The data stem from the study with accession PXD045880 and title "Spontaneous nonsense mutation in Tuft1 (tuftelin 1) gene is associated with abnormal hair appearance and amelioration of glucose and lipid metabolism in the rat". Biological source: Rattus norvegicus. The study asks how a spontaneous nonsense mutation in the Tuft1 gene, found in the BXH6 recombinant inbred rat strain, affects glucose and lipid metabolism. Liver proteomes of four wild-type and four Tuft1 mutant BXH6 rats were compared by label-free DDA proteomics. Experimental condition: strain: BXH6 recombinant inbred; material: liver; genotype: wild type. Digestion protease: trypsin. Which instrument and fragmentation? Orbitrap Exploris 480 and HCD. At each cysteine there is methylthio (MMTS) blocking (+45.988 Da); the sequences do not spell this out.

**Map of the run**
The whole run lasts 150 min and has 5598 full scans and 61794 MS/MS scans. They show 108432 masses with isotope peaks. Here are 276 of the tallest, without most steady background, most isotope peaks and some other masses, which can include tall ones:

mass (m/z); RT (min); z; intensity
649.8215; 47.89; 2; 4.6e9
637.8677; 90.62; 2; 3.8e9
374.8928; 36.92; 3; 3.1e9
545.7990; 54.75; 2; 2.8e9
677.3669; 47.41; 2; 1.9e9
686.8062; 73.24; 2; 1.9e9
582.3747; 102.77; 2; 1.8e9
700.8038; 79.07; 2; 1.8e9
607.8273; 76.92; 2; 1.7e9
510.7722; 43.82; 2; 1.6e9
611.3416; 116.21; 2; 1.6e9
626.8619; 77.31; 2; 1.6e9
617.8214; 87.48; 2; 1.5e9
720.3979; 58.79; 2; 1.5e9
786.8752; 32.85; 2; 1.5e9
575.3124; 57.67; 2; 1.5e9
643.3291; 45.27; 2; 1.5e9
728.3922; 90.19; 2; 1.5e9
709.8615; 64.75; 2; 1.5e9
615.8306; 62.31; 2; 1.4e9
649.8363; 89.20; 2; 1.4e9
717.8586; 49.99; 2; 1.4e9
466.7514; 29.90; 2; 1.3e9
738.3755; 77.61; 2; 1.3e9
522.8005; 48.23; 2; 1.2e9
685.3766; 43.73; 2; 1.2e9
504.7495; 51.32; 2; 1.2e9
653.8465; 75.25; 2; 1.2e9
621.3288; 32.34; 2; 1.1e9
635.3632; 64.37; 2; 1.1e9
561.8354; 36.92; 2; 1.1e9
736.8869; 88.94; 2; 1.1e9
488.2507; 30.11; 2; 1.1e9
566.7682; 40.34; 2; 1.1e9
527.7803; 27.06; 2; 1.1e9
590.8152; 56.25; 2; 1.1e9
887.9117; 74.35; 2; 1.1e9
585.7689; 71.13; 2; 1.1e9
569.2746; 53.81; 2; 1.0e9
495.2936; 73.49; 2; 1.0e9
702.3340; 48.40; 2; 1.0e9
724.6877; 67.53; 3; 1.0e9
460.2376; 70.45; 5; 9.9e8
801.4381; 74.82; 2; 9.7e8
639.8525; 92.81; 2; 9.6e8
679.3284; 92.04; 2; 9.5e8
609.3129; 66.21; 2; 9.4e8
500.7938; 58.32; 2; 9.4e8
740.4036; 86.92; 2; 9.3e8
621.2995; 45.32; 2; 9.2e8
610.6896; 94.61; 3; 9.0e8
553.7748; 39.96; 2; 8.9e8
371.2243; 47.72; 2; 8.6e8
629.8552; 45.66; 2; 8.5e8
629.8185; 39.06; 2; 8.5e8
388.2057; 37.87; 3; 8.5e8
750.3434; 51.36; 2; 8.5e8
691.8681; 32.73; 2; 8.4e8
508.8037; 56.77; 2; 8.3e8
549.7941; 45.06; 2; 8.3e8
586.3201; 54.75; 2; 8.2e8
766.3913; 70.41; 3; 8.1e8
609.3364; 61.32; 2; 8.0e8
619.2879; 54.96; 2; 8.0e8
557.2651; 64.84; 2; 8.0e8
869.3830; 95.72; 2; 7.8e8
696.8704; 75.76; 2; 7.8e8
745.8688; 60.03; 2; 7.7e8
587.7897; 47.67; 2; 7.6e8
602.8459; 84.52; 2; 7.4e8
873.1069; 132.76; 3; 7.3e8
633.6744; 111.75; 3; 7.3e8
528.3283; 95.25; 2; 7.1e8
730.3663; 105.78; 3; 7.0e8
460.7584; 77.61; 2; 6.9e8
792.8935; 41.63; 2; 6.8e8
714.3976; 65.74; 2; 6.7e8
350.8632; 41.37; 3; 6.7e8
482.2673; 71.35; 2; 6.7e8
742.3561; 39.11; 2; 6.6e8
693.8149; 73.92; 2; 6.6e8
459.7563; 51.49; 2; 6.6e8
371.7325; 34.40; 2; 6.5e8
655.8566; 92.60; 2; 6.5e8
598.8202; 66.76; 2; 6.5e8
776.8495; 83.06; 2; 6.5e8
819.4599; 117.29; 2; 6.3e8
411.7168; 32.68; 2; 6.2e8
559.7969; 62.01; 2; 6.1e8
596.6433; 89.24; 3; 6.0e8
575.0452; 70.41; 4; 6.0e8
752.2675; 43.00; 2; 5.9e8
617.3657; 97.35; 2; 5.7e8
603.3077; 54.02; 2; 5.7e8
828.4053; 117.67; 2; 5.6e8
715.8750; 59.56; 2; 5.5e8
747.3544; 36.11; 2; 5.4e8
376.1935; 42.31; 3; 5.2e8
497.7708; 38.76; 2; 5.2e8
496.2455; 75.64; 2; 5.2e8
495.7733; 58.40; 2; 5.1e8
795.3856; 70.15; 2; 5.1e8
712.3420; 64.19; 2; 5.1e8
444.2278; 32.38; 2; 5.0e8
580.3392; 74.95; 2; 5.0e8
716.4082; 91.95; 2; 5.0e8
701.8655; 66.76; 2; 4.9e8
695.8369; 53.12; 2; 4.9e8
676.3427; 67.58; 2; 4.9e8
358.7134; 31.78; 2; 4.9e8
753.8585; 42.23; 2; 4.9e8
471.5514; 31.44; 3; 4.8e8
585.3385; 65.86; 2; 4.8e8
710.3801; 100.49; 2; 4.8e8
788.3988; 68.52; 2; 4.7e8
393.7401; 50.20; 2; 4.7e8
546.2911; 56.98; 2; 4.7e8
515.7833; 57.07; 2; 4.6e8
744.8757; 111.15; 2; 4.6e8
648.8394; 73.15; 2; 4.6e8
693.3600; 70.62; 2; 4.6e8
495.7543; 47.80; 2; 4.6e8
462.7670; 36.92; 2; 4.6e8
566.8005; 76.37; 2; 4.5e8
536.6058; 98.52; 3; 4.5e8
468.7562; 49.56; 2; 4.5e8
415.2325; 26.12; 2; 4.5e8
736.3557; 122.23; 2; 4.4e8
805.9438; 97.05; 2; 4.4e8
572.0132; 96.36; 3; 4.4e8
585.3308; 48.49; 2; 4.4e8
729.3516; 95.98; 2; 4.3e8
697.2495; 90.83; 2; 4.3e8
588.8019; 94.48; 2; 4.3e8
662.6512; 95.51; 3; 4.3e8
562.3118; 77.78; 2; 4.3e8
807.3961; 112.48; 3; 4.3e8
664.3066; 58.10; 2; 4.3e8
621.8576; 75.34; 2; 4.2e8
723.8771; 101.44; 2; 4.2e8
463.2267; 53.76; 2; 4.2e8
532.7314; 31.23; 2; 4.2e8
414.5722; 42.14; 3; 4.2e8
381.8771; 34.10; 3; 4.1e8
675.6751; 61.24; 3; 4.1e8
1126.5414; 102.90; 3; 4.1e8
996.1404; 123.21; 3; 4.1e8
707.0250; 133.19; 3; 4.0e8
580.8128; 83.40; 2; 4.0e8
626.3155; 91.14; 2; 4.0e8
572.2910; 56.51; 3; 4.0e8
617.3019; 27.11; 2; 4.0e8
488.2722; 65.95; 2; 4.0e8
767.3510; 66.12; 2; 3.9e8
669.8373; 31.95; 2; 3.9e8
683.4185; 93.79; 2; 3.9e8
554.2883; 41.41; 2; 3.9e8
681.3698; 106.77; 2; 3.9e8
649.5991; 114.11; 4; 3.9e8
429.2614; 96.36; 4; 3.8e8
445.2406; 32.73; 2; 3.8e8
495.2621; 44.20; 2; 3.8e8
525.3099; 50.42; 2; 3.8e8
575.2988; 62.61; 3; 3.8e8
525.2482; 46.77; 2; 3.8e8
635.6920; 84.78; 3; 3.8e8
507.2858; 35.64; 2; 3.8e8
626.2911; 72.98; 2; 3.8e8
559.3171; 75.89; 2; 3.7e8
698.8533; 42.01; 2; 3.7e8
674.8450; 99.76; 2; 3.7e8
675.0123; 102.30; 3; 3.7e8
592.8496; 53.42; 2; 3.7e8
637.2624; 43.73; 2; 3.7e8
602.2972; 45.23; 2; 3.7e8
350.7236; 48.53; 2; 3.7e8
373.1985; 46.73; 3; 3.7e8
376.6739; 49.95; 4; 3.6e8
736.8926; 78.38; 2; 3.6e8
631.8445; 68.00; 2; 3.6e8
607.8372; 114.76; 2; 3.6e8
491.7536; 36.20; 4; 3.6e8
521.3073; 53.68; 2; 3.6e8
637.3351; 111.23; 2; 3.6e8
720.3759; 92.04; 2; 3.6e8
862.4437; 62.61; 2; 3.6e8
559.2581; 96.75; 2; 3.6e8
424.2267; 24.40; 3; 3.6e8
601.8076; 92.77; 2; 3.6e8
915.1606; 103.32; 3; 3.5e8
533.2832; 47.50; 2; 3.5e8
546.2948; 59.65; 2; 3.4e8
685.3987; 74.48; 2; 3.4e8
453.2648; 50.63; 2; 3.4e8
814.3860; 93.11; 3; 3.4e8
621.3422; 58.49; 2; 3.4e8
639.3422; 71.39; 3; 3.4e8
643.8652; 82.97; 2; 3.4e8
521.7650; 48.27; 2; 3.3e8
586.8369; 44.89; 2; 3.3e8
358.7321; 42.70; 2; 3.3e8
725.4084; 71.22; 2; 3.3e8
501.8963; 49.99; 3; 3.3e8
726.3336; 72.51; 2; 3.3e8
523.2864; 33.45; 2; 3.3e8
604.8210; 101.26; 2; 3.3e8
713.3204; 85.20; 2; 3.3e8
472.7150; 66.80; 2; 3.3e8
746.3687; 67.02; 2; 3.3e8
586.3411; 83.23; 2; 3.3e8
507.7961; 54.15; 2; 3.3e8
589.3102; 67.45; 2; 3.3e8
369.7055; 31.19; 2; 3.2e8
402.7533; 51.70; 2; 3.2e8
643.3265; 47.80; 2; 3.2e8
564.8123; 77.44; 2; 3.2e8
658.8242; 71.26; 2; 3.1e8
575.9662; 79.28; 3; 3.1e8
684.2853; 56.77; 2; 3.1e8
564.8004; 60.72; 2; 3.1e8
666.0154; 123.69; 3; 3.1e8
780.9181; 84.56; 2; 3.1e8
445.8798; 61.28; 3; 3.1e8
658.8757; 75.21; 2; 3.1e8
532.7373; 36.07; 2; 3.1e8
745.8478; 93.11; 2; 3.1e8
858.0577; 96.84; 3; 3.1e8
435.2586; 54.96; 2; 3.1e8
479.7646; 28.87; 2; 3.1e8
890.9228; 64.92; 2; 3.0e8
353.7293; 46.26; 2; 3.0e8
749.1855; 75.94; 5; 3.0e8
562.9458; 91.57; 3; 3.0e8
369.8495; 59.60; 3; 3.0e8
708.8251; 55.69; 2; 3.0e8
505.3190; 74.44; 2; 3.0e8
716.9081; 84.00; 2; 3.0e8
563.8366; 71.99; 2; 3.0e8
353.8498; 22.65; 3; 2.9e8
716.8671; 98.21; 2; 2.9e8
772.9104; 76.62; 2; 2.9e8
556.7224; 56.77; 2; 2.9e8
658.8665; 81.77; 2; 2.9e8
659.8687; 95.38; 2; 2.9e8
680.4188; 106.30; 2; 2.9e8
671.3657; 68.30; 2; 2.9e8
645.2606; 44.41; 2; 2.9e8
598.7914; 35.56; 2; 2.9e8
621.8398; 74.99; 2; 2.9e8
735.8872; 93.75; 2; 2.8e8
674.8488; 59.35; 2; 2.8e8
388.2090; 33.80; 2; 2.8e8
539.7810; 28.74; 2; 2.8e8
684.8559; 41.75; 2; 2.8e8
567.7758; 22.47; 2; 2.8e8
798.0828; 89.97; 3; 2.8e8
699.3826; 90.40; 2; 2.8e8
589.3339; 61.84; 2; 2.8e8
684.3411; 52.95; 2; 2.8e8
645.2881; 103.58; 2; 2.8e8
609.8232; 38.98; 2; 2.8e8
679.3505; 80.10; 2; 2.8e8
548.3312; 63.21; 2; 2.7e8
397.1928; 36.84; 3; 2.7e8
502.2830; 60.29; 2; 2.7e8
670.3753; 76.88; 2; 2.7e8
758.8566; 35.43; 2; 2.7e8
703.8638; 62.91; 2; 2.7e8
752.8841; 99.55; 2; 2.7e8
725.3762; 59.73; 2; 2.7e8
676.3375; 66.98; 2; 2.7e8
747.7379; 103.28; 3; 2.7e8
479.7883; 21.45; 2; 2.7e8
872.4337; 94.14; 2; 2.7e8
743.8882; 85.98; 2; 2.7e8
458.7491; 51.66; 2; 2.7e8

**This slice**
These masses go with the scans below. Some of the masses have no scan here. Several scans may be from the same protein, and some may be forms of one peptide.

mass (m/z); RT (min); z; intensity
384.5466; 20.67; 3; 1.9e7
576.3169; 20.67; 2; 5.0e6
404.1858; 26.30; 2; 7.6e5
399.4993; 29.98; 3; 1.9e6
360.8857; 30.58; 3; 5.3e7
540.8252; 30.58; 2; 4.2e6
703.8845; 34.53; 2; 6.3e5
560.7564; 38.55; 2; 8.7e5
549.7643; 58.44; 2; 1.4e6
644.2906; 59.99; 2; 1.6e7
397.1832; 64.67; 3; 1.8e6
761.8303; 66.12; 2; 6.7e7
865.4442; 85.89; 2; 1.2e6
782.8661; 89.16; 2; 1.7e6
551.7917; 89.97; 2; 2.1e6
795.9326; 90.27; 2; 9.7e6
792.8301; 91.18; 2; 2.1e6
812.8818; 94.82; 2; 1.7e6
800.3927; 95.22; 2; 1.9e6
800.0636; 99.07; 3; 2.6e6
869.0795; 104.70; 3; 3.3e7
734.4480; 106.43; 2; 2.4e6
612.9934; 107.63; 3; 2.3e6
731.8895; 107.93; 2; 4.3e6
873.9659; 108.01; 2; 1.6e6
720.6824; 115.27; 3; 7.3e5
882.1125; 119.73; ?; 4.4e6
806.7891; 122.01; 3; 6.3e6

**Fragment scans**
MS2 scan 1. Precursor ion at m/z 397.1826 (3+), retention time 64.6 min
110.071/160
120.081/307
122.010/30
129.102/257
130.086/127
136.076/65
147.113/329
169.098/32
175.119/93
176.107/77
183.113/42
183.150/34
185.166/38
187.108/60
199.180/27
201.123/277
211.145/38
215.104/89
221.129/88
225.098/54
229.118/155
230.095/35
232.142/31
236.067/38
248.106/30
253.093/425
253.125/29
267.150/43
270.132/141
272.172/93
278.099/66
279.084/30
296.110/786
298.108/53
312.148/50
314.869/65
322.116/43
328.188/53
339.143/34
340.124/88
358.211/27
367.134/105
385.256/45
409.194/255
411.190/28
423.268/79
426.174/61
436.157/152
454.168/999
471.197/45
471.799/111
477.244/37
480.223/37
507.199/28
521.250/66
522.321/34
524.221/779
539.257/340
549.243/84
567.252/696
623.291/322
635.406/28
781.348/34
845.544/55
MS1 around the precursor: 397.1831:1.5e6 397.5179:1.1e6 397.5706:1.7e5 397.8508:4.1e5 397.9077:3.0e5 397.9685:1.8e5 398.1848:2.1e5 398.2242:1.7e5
Assigned peaks:
b5	454.168
y2	296.110
y4	524.221
b6	567.252
b2	253.093
a6	539.257
y1	147.113
y5	623.291
int(DI-CO)	201.123
y1-H2O	129.102
y3	409.194
Imm-H	110.071
int(DI)	229.118
b5-H2O	436.157
y1-NH3	130.086
int(VD)	215.104
b3	340.124
b6-H2O	549.243
y2-H2O	278.099
a5	426.174
int(VD-CO)	187.108
a2	225.098
int(IVD)	328.188
y5²⁺	312.148
b3-H2O	322.116
b8	781.348
int(HSGG)	339.143
y2-NH3	279.084
y4-NH3	507.199
Call: DHSGGIVDICK
Conf.: very strong, 99%

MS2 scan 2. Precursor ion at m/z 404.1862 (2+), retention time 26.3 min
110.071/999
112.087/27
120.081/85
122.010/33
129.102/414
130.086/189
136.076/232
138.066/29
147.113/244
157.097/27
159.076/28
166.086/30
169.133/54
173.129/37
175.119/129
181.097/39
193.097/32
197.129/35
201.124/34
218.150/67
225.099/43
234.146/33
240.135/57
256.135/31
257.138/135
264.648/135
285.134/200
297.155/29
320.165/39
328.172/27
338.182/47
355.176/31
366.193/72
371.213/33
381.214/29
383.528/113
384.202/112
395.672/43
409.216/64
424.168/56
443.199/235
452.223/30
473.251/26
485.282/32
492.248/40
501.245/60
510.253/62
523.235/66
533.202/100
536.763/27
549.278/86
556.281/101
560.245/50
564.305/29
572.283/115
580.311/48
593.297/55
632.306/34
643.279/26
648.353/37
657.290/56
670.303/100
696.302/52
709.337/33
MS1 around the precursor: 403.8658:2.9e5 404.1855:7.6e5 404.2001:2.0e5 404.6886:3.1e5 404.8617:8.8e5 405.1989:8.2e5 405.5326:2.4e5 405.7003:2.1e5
Assigned peaks:
y1-H2O	129.102
y1	147.113
y1-NH3	130.086
b4	533.202
y2	218.150
precursor-NH3²⁺	395.672
y2-NH3	201.124
Call: (ac)-M(ox)SQQGAK
Conf.: strong, 90%
Likely co-fragmented peptide: HSLYHYAYR/3 at m/z 403.87, with y1 175.119, b2 225.099, b3 338.182, y3 409.216, b4 501.245, y4 572.283, y5 709.337

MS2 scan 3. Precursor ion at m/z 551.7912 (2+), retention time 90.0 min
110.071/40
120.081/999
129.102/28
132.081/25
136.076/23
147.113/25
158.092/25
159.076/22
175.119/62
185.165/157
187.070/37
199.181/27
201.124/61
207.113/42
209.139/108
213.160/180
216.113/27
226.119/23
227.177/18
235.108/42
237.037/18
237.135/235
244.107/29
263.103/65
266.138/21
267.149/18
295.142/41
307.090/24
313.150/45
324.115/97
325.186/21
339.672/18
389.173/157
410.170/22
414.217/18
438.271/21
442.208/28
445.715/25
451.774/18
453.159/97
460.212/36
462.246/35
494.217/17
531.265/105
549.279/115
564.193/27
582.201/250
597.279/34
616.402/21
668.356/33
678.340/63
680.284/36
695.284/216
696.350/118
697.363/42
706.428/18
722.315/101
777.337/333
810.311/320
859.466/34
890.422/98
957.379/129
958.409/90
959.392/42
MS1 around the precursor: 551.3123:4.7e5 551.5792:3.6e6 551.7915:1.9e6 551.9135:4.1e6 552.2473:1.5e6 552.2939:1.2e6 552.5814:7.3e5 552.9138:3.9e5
Assigned peaks:
y6	777.337
b2	213.160
y6²⁺	389.173
a2	185.165
y7	890.422
y2	324.115
y1	175.119
y5	680.284
y7²⁺	445.715
y1-NH3	158.092
y2-NH3	307.090
Call: LVLPELNCR
Conf.: very strong, 98%
Likely co-fragmented peptide: HVPGASFFDIEECR/3 at m/z 551.58, with b2 237.135, y3 453.159, b5 462.246, b6 549.279, y4 582.201, y5 695.284, b7 696.350, y6 810.311, y7 957.379

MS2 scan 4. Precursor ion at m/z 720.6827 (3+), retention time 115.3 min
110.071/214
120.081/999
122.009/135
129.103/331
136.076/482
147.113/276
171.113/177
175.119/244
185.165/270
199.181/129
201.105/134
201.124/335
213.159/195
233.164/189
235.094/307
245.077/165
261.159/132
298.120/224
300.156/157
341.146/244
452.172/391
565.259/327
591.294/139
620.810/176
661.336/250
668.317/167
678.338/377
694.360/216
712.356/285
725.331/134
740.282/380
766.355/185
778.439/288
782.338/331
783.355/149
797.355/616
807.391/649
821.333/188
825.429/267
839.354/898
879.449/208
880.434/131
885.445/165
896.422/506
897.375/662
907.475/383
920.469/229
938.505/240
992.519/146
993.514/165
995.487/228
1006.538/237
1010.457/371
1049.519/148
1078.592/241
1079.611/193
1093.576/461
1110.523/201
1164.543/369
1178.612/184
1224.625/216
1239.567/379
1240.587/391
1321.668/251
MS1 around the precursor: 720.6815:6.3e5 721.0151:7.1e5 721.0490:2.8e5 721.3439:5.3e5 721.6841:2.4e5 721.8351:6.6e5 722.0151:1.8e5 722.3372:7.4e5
Assigned peaks:
Imm-F	120.081
b7	839.354
y9	1093.576
y7	907.475
b6	740.282
y1-H2O	129.103
y6	778.439
y1	147.113
y11	1321.668
y11²⁺	661.336
int(PNE)	341.146
y8	1006.538
y10	1224.625
Imm-H	110.071
b7-H2O	821.333
b5	591.294
Call: HPNEICVPMSVEFEELLK
Conf.: very strong, 99%
Likely co-fragmented peptide: RYYGGAEVVDEIELLCQR/3 at m/z 720.35, with y1 175.119, y3 452.172, y4 565.259, b6 668.317, y5 678.338, b7 797.355, b8 896.422, y7 920.469, b9 995.487, b10 1110.523, y9 1164.543, b11 1239.567

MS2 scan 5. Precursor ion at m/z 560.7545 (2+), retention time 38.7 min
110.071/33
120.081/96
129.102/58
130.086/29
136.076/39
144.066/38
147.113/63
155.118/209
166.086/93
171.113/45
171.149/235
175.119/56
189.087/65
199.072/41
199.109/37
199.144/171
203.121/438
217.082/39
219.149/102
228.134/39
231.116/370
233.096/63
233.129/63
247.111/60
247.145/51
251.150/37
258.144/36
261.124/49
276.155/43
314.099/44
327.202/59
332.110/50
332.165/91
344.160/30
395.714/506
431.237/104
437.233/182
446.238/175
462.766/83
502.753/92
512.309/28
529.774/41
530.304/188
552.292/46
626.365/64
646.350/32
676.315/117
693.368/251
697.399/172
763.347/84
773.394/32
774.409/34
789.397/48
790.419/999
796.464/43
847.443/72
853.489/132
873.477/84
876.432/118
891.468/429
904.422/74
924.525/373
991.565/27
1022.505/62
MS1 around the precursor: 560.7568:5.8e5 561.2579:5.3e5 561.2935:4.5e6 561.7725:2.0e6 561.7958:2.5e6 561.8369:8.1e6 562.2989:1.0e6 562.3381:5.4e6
Assigned peaks:
y6	676.315
y8	904.422
a2	189.087
y1	147.113
y1-H2O	129.102
b3	332.110
y7	789.397
b3-H2O	314.099
y2	276.155
b2-H2O	199.072
b2	217.082
y2-H2O	258.144
y1-NH3	130.086
Call: DTDLGDVEEK
Conf.: strong, 90%

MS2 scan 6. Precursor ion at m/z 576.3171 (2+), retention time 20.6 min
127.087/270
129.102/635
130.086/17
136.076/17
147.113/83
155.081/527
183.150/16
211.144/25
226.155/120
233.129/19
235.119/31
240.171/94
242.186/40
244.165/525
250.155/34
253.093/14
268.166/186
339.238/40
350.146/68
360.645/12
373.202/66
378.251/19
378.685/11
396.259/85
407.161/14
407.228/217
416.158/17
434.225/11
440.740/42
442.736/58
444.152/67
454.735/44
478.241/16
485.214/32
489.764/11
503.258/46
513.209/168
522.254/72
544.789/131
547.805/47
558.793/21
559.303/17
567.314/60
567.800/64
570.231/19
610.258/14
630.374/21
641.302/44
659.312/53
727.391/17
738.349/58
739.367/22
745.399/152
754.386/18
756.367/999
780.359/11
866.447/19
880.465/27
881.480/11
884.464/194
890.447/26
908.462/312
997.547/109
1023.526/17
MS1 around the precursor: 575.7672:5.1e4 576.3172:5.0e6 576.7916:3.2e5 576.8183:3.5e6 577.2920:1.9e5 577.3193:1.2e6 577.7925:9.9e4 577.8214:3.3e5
Assigned peaks:
y6	756.367
y1-H2O	129.102
b2	155.081
y2	244.165
b8	908.462
a2	127.087
y3	407.228
y7	884.464
b3	268.166
int(PHDY)	513.209
b7	745.399
y2-H2O	226.155
y8	997.547
a3	240.171
b4	396.259
y1	147.113
y4	522.254
int(PHD)	350.146
b7²⁺	373.202
precursor-NH3²⁺	567.800
precursor-H2O²⁺	567.314
y7²⁺	442.736
y6-H2O	738.349
y5	659.312
y9²⁺	547.805
b9²⁺	503.258
b8²⁺	454.735
y5-H2O	641.302
int(PLK)	339.238
int(LK)	242.186
b3-H2O	250.155
int(PH)	235.119
a8	880.465
b8-H2O	890.447
int(PL)	211.144
b6	630.374
b4-H2O	378.251
y7-H2O	866.447
int(HDY)	416.158
b7-H2O	727.391
y1-NH3	130.086
Imm-Y	136.076
int(PL-CO)	183.150
int(KPHD)	478.241
int(PHDYP)	610.258
int(HD)	253.093
y7-NH3²⁺	434.225
y6²⁺	378.685
Call: GPLKPHDYPK
Conf.: very strong, 99%

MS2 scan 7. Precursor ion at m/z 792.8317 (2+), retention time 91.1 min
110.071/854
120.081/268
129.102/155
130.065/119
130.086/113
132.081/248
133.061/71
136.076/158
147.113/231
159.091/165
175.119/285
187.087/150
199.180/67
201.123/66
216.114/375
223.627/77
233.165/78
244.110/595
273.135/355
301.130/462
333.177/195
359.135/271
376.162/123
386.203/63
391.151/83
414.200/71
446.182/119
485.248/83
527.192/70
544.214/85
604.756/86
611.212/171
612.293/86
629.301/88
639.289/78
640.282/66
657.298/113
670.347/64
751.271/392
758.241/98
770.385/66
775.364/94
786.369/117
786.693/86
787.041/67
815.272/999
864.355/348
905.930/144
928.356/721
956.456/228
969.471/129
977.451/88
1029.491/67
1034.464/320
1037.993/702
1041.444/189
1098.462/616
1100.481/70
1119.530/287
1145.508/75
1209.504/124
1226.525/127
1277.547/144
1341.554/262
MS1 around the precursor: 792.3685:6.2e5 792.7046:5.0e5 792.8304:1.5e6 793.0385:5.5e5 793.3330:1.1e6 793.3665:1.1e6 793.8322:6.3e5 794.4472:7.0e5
Assigned peaks:
y7	815.272
y8	928.356
y10	1098.462
b2	244.110
y7-CH4SO	751.271
a2	216.114
y8-CH4SO	864.355
y10-CH4SO	1034.464
b3	359.135
y12	1341.554
y1	147.113
y3	333.177
y9	1041.444
y5	611.212
Imm-W	159.091
y1-H2O	129.102
y12-CH4SO	1277.547
y11	1226.525
y11-NH3	1209.504
y1-NH3	130.086
b6	657.298
a6	629.301
y11-H2O²⁺	604.756
b5	544.214
b6-H2O	639.289
int(DQGL)	414.200
b5-NH3	527.192
b7	770.385
Call: GWDQGLLGM(ox)CEGEK
Conf.: very strong, 99%

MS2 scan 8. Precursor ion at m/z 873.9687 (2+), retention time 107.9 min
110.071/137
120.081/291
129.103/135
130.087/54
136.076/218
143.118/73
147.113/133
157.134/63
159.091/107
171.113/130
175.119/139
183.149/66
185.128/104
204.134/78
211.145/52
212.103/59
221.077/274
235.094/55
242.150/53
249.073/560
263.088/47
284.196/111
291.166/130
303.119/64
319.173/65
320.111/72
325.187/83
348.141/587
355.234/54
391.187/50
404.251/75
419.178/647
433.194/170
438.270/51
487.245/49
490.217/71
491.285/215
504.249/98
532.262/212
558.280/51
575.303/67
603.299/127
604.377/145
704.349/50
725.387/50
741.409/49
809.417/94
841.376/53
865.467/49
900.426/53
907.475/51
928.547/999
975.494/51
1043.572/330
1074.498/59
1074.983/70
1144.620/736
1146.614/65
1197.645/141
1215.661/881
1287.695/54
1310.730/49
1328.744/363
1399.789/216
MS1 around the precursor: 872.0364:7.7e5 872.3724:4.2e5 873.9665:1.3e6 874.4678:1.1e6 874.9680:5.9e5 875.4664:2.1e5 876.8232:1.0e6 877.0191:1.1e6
Assigned peaks:
y9	928.547
y12	1215.661
y11	1144.620
b4	419.178
b3	348.141
b2	249.073
y13	1328.744
y10	1043.572
a2	221.077
y14	1399.789
y5	491.285
b5	532.262
y12-H2O	1197.645
y1-H2O	129.103
y1	147.113
int(VA)	171.113
y3	291.166
b6	603.299
int(VAL)	284.196
int(AL)	185.128
int(PNI)	325.187
y2	204.134
y4	404.251
int(VA-CO)	143.118
a6	575.303
int(AL-CO)	157.134
int(PN)	212.103
int(VALA)	355.234
y1-NH3	130.087
int(PNIL)	438.270
a4	391.187
b7	704.349
y13-H2O	1310.730
y15-NH3²⁺	741.409
Call: CVVALATDPNILSLSGK
Conf.: strong, 90%

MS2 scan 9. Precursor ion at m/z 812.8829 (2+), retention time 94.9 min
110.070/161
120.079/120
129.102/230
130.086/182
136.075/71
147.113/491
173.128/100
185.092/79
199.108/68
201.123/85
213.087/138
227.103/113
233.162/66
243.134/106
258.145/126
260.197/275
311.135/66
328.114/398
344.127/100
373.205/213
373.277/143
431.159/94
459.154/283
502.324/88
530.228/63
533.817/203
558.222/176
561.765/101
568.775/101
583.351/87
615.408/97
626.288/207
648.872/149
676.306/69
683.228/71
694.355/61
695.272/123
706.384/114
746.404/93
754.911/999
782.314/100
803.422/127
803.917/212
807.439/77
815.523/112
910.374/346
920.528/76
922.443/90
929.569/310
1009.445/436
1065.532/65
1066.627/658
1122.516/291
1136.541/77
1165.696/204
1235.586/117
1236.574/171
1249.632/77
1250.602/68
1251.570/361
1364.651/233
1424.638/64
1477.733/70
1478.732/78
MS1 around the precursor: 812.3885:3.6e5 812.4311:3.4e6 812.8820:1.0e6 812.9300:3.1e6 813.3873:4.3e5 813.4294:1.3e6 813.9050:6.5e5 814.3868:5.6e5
Assigned peaks:
y8	1009.445
y7	910.374
y9	1122.516
y10	1236.574
b3	258.145
y9²⁺	561.765
y6	782.314
a2	173.128
b2	201.123
y12	1424.638
Call: SLGMNLVQVETECR
Conf.: very strong, 99%
Likely co-fragmented peptide: DPDMVHNTVLELIK/2 at m/z 812.44, with y1 147.113, b2 213.087, y2 260.197, b3 328.114, y3 373.277, b4 459.154, y4 502.324, b5 558.222, y5 615.408, y7 815.523, y8 929.569, y9 1066.627, y10 1165.696, b11 1251.570, b12 1364.651, b13 1477.733

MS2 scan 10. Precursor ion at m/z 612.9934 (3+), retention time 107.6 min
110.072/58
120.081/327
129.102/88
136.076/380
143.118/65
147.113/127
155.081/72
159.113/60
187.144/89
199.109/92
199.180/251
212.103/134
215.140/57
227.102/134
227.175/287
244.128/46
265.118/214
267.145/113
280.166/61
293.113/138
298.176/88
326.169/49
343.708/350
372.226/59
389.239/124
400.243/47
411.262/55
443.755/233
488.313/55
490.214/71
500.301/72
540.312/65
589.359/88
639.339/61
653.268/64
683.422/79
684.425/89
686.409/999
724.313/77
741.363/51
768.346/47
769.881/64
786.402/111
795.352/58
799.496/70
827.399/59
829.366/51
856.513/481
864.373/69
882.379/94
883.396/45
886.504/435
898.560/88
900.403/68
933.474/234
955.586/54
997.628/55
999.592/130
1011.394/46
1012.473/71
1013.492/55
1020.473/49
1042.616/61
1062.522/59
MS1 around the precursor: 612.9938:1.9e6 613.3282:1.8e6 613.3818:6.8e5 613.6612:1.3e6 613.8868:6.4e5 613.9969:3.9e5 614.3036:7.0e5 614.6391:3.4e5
Assigned peaks:
y6	686.409
y8	856.513
Imm-Y	136.076
y6²⁺	343.708
Imm-F	120.081
b3	212.103
y1	147.113
y3	389.239
b9	882.379
int(PT)	199.109
y1-H2O	129.102
int(PTV)	298.176
y5	589.359
b7	724.313
int(GP)	155.081
b5	490.214
y7	799.496
b9-H2O	864.373
b6	653.268
y10	1042.616
int(PTV-H2O)	280.166
b8	795.352
y4	488.313
int(LPTV)	411.262
y9	955.586
b11-H2O	1020.473
y7²⁺	400.243
int(SVG)	244.128
Call: GGPMFYAASVGLPTVLEK
Conf.: very strong, 99%

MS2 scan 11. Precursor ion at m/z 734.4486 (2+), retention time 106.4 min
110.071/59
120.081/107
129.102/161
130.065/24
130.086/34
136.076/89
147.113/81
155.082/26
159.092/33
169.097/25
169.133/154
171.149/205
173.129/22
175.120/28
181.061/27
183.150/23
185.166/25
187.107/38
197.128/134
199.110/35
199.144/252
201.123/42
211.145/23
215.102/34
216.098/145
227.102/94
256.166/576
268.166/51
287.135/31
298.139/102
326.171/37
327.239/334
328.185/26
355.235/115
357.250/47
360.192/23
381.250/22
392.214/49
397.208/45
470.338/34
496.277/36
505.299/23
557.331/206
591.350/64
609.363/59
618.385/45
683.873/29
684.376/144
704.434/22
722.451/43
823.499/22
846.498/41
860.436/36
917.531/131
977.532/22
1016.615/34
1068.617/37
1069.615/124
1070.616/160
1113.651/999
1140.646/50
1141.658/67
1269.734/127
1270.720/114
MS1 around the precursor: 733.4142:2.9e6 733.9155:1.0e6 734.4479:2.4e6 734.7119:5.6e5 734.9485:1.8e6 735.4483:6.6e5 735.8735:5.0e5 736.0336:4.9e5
Assigned peaks:
y11	1113.651
b3	256.166
a4	327.239
b2	199.144
y11²⁺	557.331
a2	171.149
y1-H2O	129.102
int(VP-CO)	169.133
int(VP)	197.128
y9	917.531
y13	1269.734
b4	355.235
y1	147.113
int(PVALDL)	609.363
int(PVA)	268.166
y4	392.214
y6	618.385
y8	846.498
y2-NH3	187.107
int(PVALD)	496.277
y1-NH3	130.086
y5	505.299
int(PVAL)	381.250
Call: VVGVPVALDLITSGK
Conf.: very strong, 99%

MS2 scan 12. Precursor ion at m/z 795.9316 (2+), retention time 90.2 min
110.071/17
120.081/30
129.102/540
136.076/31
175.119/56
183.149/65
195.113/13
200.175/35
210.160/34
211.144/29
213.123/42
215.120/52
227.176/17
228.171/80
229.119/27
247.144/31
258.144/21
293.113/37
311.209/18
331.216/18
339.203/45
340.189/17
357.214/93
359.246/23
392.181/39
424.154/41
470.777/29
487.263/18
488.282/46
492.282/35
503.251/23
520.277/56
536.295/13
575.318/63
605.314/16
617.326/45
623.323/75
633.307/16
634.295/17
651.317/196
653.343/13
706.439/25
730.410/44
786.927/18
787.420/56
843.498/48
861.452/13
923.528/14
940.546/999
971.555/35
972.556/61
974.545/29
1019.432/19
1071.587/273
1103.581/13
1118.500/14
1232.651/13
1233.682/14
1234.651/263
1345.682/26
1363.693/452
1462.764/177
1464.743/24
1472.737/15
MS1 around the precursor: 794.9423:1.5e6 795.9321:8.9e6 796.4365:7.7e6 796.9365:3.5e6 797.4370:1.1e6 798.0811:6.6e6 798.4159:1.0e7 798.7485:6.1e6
Assigned peaks:
y8	940.546
y11	1363.693
y9	1071.587
y10	1234.651
b5	651.317
y12	1462.764
b3	357.214
b2	228.171
a5	623.323
b4	520.277
precursor-NH3²⁺	787.420
y1	175.119
y7	843.498
y4	488.282
b3-H2O	339.203
y5	617.326
y6	730.410
int(EYM)	424.154
int(VEY)	392.181
int(EY)	293.113
a4	492.282
a2	200.175
b2-H2O	210.160
Imm-Y	136.076
y8²⁺	470.777
b8	974.545
b2-NH3	211.144
int(VE)	229.119
y11-H2O	1345.682
b4-NH3	503.251
precursor-H2O²⁺	786.927
b3-NH3	340.189
b5-NH3	634.295
int(LL)	227.176
b5-H2O	633.307
y8-NH3	923.528
b9	1103.581
y9²⁺	536.295
b7	861.452
Call: KVEYMPLLEEALR
Conf.: very strong, 99%

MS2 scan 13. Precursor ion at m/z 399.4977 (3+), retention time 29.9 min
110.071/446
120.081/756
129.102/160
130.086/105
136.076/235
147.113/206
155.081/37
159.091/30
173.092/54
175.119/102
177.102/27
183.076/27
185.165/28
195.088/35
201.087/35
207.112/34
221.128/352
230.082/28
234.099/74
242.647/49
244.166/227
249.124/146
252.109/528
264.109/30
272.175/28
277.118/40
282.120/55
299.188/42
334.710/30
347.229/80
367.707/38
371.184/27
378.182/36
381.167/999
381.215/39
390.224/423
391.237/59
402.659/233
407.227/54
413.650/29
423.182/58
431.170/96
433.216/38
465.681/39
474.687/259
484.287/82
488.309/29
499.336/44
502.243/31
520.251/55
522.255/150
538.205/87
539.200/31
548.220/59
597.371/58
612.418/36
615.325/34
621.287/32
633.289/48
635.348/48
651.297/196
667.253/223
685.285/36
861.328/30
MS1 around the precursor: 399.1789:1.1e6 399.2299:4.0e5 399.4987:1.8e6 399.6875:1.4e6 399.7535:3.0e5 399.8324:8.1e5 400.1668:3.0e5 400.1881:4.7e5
Assigned peaks:
Imm-F	120.081
Imm-H	110.071
a2	221.128
y8²⁺	474.687
y6²⁺	402.659
y5	667.253
b2	249.124
y1	175.119
y7²⁺	431.170
y4	538.205
y9²⁺	548.220
y3	423.182
int(SGH)	282.120
y8-H2O²⁺	465.681
y7	861.328
int(SGH-H2O)	264.109
Call: TFSGHEDCVR
Conf.: very strong, 99%

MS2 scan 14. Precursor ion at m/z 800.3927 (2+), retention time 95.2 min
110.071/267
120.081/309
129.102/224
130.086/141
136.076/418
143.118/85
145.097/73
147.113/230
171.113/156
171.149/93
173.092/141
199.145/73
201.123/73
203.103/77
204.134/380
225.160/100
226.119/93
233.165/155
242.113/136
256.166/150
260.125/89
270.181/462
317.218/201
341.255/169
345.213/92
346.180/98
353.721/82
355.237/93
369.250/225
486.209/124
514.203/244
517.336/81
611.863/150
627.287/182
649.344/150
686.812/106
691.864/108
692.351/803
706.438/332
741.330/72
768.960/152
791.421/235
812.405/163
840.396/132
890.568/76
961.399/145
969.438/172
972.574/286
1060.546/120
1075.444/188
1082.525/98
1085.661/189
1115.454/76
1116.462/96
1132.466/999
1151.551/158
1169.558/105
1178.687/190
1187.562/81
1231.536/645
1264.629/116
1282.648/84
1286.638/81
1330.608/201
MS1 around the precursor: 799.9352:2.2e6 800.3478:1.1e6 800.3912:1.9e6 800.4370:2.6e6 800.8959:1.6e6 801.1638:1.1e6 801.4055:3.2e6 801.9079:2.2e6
Assigned peaks:
y10	1132.466
y11	1231.536
b3	270.181
Imm-Y	136.076
Imm-F	120.081
b4	369.250
y12	1330.608
y9	1075.444
a4	341.255
y7	812.405
b2	171.113
int(GVV)	256.166
y6	649.344
y8	961.399
y3	346.180
int(GVVV)	355.237
a2	143.118
Call: IGVVVGNCYGFVGNR
Conf.: very strong, 99%

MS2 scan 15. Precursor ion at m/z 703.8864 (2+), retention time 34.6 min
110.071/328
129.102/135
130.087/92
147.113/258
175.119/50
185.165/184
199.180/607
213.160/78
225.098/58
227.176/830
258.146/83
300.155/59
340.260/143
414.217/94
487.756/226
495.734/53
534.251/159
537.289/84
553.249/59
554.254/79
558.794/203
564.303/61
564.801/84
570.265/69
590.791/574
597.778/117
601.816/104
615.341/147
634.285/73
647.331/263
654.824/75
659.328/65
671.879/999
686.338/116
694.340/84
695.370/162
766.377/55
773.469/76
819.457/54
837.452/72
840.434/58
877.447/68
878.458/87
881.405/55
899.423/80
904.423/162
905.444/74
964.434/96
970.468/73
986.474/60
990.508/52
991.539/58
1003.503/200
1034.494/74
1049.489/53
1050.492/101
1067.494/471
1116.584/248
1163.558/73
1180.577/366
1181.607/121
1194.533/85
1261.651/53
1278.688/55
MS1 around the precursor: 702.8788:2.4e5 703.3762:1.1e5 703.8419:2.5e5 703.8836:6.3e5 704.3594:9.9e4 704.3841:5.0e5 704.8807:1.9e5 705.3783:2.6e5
Assigned peaks:
precursor-CH4SO²⁺	671.879
b2	227.176
a2	199.180
y9²⁺	590.791
y8	1067.494
y9	1180.577
y10²⁺	647.331
y1	147.113
y9-CH4SO	1116.584
y9-CH4SO²⁺	558.794
y7	904.423
precursor-NH3²⁺	695.370
y8²⁺	534.251
b3	340.260
y1-H2O	129.102
y1-NH3	130.087
y2-H2O	258.146
b6	773.469
y9-NH3	1163.558
y5	634.285
y7-CH4SO	840.434
y8-H2O	1049.489
Call: LLIYNRPNM(ox)EK
Conf.: strong, 90%

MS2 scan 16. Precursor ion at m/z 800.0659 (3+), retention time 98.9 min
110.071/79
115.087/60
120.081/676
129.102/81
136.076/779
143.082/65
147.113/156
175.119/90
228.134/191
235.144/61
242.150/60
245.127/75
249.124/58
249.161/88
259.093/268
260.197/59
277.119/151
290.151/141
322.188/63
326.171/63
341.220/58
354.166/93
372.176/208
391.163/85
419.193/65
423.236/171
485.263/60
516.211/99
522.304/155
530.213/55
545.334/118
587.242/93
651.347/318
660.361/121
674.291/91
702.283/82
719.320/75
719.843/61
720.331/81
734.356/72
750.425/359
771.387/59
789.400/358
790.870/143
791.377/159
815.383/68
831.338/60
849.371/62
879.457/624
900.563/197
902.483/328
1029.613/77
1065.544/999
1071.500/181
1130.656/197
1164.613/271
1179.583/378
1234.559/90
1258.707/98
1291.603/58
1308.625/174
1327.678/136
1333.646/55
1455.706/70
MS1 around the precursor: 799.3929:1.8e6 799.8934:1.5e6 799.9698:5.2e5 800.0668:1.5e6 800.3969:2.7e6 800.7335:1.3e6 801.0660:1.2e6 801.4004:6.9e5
Assigned peaks:
y9	1065.544
Imm-Y	136.076
y7	789.400
y8	902.483
y10	1164.613
b2	259.093
b3	372.176
b10	1071.500
y1	147.113
y11	1327.678
y6	660.361
y5	545.334
b3-H2O	354.166
b11	1234.559
y1-H2O	129.102
b8	815.383
b4	485.263
y2	260.197
y7-H2O	771.387
Call: EEIIGSGEQQYVYIEDGDLIK
Conf.: very strong, 99%
Likely co-fragmented peptide: AAFENWEVEVTFR/2 at m/z 799.39, with b2 143.082, y1 175.119, b3 290.151, y2 322.188, b4 419.193, y3 423.236, y4 522.304, y5 651.347, b6 719.320, y7 879.457, y9 1179.583, y10 1308.625

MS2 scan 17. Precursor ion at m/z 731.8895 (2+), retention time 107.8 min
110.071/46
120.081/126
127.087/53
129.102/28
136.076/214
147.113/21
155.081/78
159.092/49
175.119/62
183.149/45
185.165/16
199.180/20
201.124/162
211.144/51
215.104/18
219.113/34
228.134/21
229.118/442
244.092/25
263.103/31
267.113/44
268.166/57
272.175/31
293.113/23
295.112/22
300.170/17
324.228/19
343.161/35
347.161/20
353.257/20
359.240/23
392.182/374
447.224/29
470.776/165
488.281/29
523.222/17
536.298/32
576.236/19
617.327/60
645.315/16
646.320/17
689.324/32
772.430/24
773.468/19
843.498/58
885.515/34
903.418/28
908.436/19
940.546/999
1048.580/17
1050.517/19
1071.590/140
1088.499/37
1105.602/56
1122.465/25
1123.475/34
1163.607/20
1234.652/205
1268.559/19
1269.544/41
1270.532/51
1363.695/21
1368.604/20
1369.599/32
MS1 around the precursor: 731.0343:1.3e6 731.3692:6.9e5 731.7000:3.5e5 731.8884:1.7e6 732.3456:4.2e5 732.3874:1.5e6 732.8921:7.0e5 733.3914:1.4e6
Compared with scan 12, the neutral mass is about 128.08 Da lighter. Shared peaks include scan 12's y5, y7, y8, y8²⁺, y9, y9²⁺, y10 and y11. Shifted by that mass: that scan's b4 to 392.182 (b3 here), b5 to 523.222 (b4 here).
Assigned peaks:
y8	940.546
b2	229.118
b3	392.182
Imm-Y	136.076
y10	1234.652
y8²⁺	470.776
a2	201.124
y9	1071.590
y1	175.119
y5	617.327
y7	843.498
int(PL)	211.144
int(PL-CO)	183.149
y9²⁺	536.298
y4	488.281
int(EY)	293.113
y3	359.240
int(YM)	295.112
y11	1363.695
int(PLL)	324.228
b4	523.222
Call: VEYMPLLEEALR
Conf.: very strong, 99%

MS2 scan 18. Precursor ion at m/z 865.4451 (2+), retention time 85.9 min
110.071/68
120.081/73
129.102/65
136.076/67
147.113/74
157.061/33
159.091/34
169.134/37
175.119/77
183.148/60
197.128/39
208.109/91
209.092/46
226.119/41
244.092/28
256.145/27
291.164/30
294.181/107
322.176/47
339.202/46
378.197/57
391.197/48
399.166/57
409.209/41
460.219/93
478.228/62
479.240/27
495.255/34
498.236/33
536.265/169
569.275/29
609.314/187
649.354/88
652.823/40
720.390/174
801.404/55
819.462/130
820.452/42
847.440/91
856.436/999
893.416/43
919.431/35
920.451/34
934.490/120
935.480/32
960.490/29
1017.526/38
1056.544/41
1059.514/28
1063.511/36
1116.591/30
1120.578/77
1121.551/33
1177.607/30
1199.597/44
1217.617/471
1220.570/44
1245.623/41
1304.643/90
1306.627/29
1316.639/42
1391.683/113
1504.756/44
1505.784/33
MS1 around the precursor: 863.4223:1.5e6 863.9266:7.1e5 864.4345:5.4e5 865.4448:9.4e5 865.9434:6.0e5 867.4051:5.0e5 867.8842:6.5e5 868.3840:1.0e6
Assigned peaks:
precursor-H2O²⁺	856.436
y12	1217.617
y12²⁺	609.314
y8	720.390
y6	536.265
y9	819.462
y10	934.490
y14	1391.683
b2-H2O	208.109
y13	1304.643
y7	649.354
y11	1120.578
y1	147.113
y1-H2O	129.102
int(PWD)	399.166
y4	378.197
y16²⁺	801.404
b3-NH3	322.176
b3	339.202
b2-NH3	209.092
y15	1504.756
y12-H2O	1199.597
b8-H2O	893.416
b4-NH3	409.209
b2	226.119
y13²⁺	652.823
b10-H2O	1063.511
Imm-W	159.091
b5-H2O	495.255
int(PWDV)	498.236
y3	291.164
b11-NH3	1177.607
int(PWDVA)	569.275
y5	479.240
Call: QPISSPWDVALGTSGSK
Conf.: very strong, 99%

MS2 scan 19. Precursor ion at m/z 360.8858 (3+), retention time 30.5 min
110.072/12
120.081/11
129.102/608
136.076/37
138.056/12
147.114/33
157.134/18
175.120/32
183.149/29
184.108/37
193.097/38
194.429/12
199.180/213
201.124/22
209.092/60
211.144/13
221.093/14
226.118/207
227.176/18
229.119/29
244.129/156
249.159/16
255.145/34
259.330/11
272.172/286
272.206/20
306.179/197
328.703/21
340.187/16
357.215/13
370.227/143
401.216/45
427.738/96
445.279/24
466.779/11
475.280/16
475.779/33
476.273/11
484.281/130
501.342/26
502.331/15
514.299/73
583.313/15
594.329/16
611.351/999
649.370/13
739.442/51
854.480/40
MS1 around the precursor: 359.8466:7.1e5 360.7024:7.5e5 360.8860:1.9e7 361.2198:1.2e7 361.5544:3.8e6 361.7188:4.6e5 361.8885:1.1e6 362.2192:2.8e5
Assigned peaks:
y5	611.351
y2	272.172
a2	199.180
y5²⁺	306.179
int(DK)	244.129
y6²⁺	370.227
y8²⁺	484.281
y7²⁺	427.738
y4	514.299
y6	739.442
y3	401.216
y7	854.480
y2-NH3	255.145
y1	175.120
int(ID)	229.119
int(PI-CO)	183.149
int(ID-CO)	201.124
b2	227.176
int(PIE)	340.187
y8-H2O²⁺	475.280
y5-NH3	594.329
int(PI)	211.144
int(IDK)	357.215
Call: IIDKPIEPR
Conf.: very strong, 99%

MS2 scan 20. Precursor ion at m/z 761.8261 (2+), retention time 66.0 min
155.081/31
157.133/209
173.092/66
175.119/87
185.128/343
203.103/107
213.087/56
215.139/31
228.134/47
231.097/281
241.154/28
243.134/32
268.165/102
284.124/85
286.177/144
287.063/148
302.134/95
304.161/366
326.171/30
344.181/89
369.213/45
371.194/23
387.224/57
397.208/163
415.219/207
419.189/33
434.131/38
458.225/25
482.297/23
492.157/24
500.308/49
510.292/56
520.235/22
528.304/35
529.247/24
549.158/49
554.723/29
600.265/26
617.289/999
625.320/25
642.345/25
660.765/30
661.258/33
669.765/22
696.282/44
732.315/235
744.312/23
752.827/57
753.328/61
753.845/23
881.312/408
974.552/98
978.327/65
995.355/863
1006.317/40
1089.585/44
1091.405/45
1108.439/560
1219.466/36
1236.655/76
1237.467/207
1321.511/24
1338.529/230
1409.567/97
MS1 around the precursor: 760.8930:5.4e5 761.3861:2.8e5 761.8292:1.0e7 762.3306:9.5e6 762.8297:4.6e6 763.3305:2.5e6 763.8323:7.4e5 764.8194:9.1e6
Assigned peaks:
y5	617.289
y8	995.355
y9	1108.439
y7	881.312
y2	304.161
b2	185.128
int(TE)	231.097
y6	732.315
y11	1338.529
a2	157.133
b4	415.219
b4-H2O	397.208
b3	286.177
int(TE-CO)	203.103
b3-H2O	268.165
y12	1409.567
int(ATE)	302.134
int(TEL)	344.181
y1	175.119
int(ATE-H2O)	284.124
int(AT)	173.092
y8-NH3	978.327
precursor-H2O²⁺ isotope	753.328
precursor-H2O²⁺	752.827
a4	387.224
int(DP)	213.087
b5-H2O	510.292
a5	500.308
int(LN)	228.134
y9-NH3	1091.405
y12-H2O²⁺	696.282
y10-H2O	1219.466
b5	528.304
y11-NH3²⁺	661.258
y3	419.189
int(EL)	243.134
int(AT-H2O)	155.081
int(EL-CO)	215.139
int(TEL-H2O)	326.171
y11-H2O²⁺	660.765
y9²⁺	554.723
y5-NH3	600.265
b6-NH3	625.320
b6	642.345
int(TELN)	458.225
int(LNCD)	492.157
y11-NH3	1321.511
y4	520.235
y11²⁺	669.765
Call: IATELNCDPTDER
Conf.: strong, 90%

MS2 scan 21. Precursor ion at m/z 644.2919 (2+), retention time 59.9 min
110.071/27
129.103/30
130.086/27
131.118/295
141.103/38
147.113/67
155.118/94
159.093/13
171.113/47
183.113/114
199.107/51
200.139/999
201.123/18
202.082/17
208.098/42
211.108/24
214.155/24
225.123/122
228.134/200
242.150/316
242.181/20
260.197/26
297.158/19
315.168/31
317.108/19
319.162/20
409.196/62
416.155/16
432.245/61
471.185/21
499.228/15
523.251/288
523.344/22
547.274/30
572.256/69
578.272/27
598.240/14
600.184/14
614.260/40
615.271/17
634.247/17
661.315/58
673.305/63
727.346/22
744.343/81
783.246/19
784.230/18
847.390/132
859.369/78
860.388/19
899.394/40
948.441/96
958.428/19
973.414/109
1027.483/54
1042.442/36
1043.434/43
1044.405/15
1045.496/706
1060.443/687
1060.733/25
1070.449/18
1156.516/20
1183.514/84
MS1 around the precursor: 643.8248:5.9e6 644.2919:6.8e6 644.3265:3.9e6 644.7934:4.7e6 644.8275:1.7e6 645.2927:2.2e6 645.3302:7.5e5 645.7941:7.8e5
Assigned peaks:
a2	200.139
y9	1060.443
b2	228.134
int(IS-H2O)	183.113
y8	973.414
y6	744.343
y7	859.369
y4	572.256
y1	147.113
y5	673.305
y3	409.196
y9-H2O	1042.442
b3	315.168
y1-H2O	129.103
y1-NH3	130.086
y2	260.197
b2-NH3	211.108
int(SND)	317.108
b3-H2O	297.158
int(IS)	201.123
int(SN)	202.082
b6	615.271
Call: NISNDATYCIK
Conf.: very strong, 99%

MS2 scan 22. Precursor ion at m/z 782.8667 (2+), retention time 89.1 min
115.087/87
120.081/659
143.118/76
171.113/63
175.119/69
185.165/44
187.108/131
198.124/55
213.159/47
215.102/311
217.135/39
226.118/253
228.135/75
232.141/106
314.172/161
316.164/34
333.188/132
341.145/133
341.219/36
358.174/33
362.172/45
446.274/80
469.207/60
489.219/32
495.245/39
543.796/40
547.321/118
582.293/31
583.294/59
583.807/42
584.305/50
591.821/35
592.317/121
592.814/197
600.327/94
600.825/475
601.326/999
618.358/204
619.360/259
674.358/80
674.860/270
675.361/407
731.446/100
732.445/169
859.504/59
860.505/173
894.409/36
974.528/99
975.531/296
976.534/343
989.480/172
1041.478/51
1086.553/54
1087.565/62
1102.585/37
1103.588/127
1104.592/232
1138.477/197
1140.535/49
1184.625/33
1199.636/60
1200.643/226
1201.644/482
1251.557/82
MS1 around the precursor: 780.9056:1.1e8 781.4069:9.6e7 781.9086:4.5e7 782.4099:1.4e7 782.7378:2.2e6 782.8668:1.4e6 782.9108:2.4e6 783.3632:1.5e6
Assigned peaks:
b2	215.102
y10	1138.477
y9	989.480
b3	314.172
a2	187.108
y11	1251.557
y9²⁺	495.245
Call: DVVICPDTSLEEAK
Conf.: strong, 90%

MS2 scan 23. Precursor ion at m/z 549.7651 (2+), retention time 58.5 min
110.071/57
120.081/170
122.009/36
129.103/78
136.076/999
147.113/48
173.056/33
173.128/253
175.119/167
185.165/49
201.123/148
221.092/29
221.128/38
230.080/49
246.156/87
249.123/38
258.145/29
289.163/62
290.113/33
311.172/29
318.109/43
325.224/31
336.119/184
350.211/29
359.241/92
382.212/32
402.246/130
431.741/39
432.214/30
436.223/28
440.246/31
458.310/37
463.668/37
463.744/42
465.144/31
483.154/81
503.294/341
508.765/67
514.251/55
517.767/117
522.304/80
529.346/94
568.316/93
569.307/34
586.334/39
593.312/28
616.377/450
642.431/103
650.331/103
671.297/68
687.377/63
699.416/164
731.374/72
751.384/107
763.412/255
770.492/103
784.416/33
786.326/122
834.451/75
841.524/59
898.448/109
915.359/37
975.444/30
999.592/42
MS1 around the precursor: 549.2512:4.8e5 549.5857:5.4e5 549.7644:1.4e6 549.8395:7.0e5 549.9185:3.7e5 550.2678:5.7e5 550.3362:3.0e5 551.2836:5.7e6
Assigned peaks:
Imm-Y	136.076
y5	616.377
y4	503.294
y6	763.412
b3	336.119
y1	175.119
y6-CH4SO	699.416
y3	402.246
precursor-CH4SO²⁺	517.767
b4	483.154
y2	289.163
b3-H2O	318.109
y7²⁺	463.744
y7-CH4SO²⁺	431.741
b2	173.056
y6²⁺	382.212
b4-H2O	465.144
y6-CH4SO²⁺	350.211
int(GY)	221.092
Call: DGYM(ox)LTLNR
Conf.: very strong, 99%
Likely co-fragmented peptide: KPVDQYEDCYLAR/3 at m/z 549.25, with y2 246.156, b3 325.224, y3 359.241, y4 522.304, y5 671.297, b6 731.374, y6 786.326, b8 975.444

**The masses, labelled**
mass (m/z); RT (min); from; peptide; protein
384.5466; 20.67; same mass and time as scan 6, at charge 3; GPLKPHDYPK; Phyh
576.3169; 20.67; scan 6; GPLKPHDYPK; Phyh
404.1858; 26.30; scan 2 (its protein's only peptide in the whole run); (ac)-M(ox)SQQGAK; Crct1 (rests on one peptide)
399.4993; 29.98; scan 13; TFSGHEDCVR; Plaa
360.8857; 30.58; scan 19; IIDKPIEPR; Ehhadh
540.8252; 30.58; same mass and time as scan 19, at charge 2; IIDKPIEPR; Ehhadh
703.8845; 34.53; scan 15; LLIYNRPNM(ox)EK; Acss3
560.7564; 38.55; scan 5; DTDLGDVEEK; Scfd2
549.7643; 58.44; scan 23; DGYM(ox)LTLNR; Fetub
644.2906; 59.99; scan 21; NISNDATYCIK; Lactb2
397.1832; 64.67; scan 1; DHSGGIVDICK; Lactb2
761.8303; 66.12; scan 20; IATELNCDPTDER; Kynu
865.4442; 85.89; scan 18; QPISSPWDVALGTSGSK; Nhlrc2
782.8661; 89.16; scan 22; DVVICPDTSLEEAK; Park7
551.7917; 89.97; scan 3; LVLPELNCR; Ccdc22
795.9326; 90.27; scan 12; KVEYMPLLEEALR; Acss3
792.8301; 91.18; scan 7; GWDQGLLGM(ox)CEGEK; Fkbp2
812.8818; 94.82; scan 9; SLGMNLVQVETECR; Ccdc22
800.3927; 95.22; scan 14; IGVVVGNCYGFVGNR; Ehhadh
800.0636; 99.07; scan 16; EEIIGSGEQQYVYIEDGDLIK; Lactb2
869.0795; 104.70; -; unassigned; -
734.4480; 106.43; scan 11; VVGVPVALDLITSGK; Ehhadh
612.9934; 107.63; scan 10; GGPMFYAASVGLPTVLEK; Ehhadh
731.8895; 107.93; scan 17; VEYMPLLEEALR; Acss3
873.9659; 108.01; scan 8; CVVALATDPNILSLSGK; Dhrs1
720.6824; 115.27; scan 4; HPNEICVPMSVEFEELLK; Sf3a3
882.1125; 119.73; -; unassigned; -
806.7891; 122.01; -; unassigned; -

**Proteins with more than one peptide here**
- Scans 1, 16 and 21: 3 peptides of Endoribonuclease LACTB2 (Lactb2, Q561R9). These scans cover residues 81-102 and 111-131 of its 288 residues.
- Scans 3 and 9: 2 peptides of Coiled-coil domain-containing protein 22 (Ccdc22, P86182). These scans cover residues 169-177 and 357-370 of its 627 residues.
- Scans 10, 11, 14 and 19: 4 peptides of Peroxisomal bifunctional enzyme (Ehhadh, P07896). These scans cover residues 141-155, 187-195, 468-482 and 660-677 of its 722 residues.
- Scans 12, 15 and 17: 3 peptides of Acyl-CoA synthetase short-chain family member 3, mitochondrial (Acss3, A0A0G2K047). These scans cover residues 227-239 and 248-258 of its 683 residues.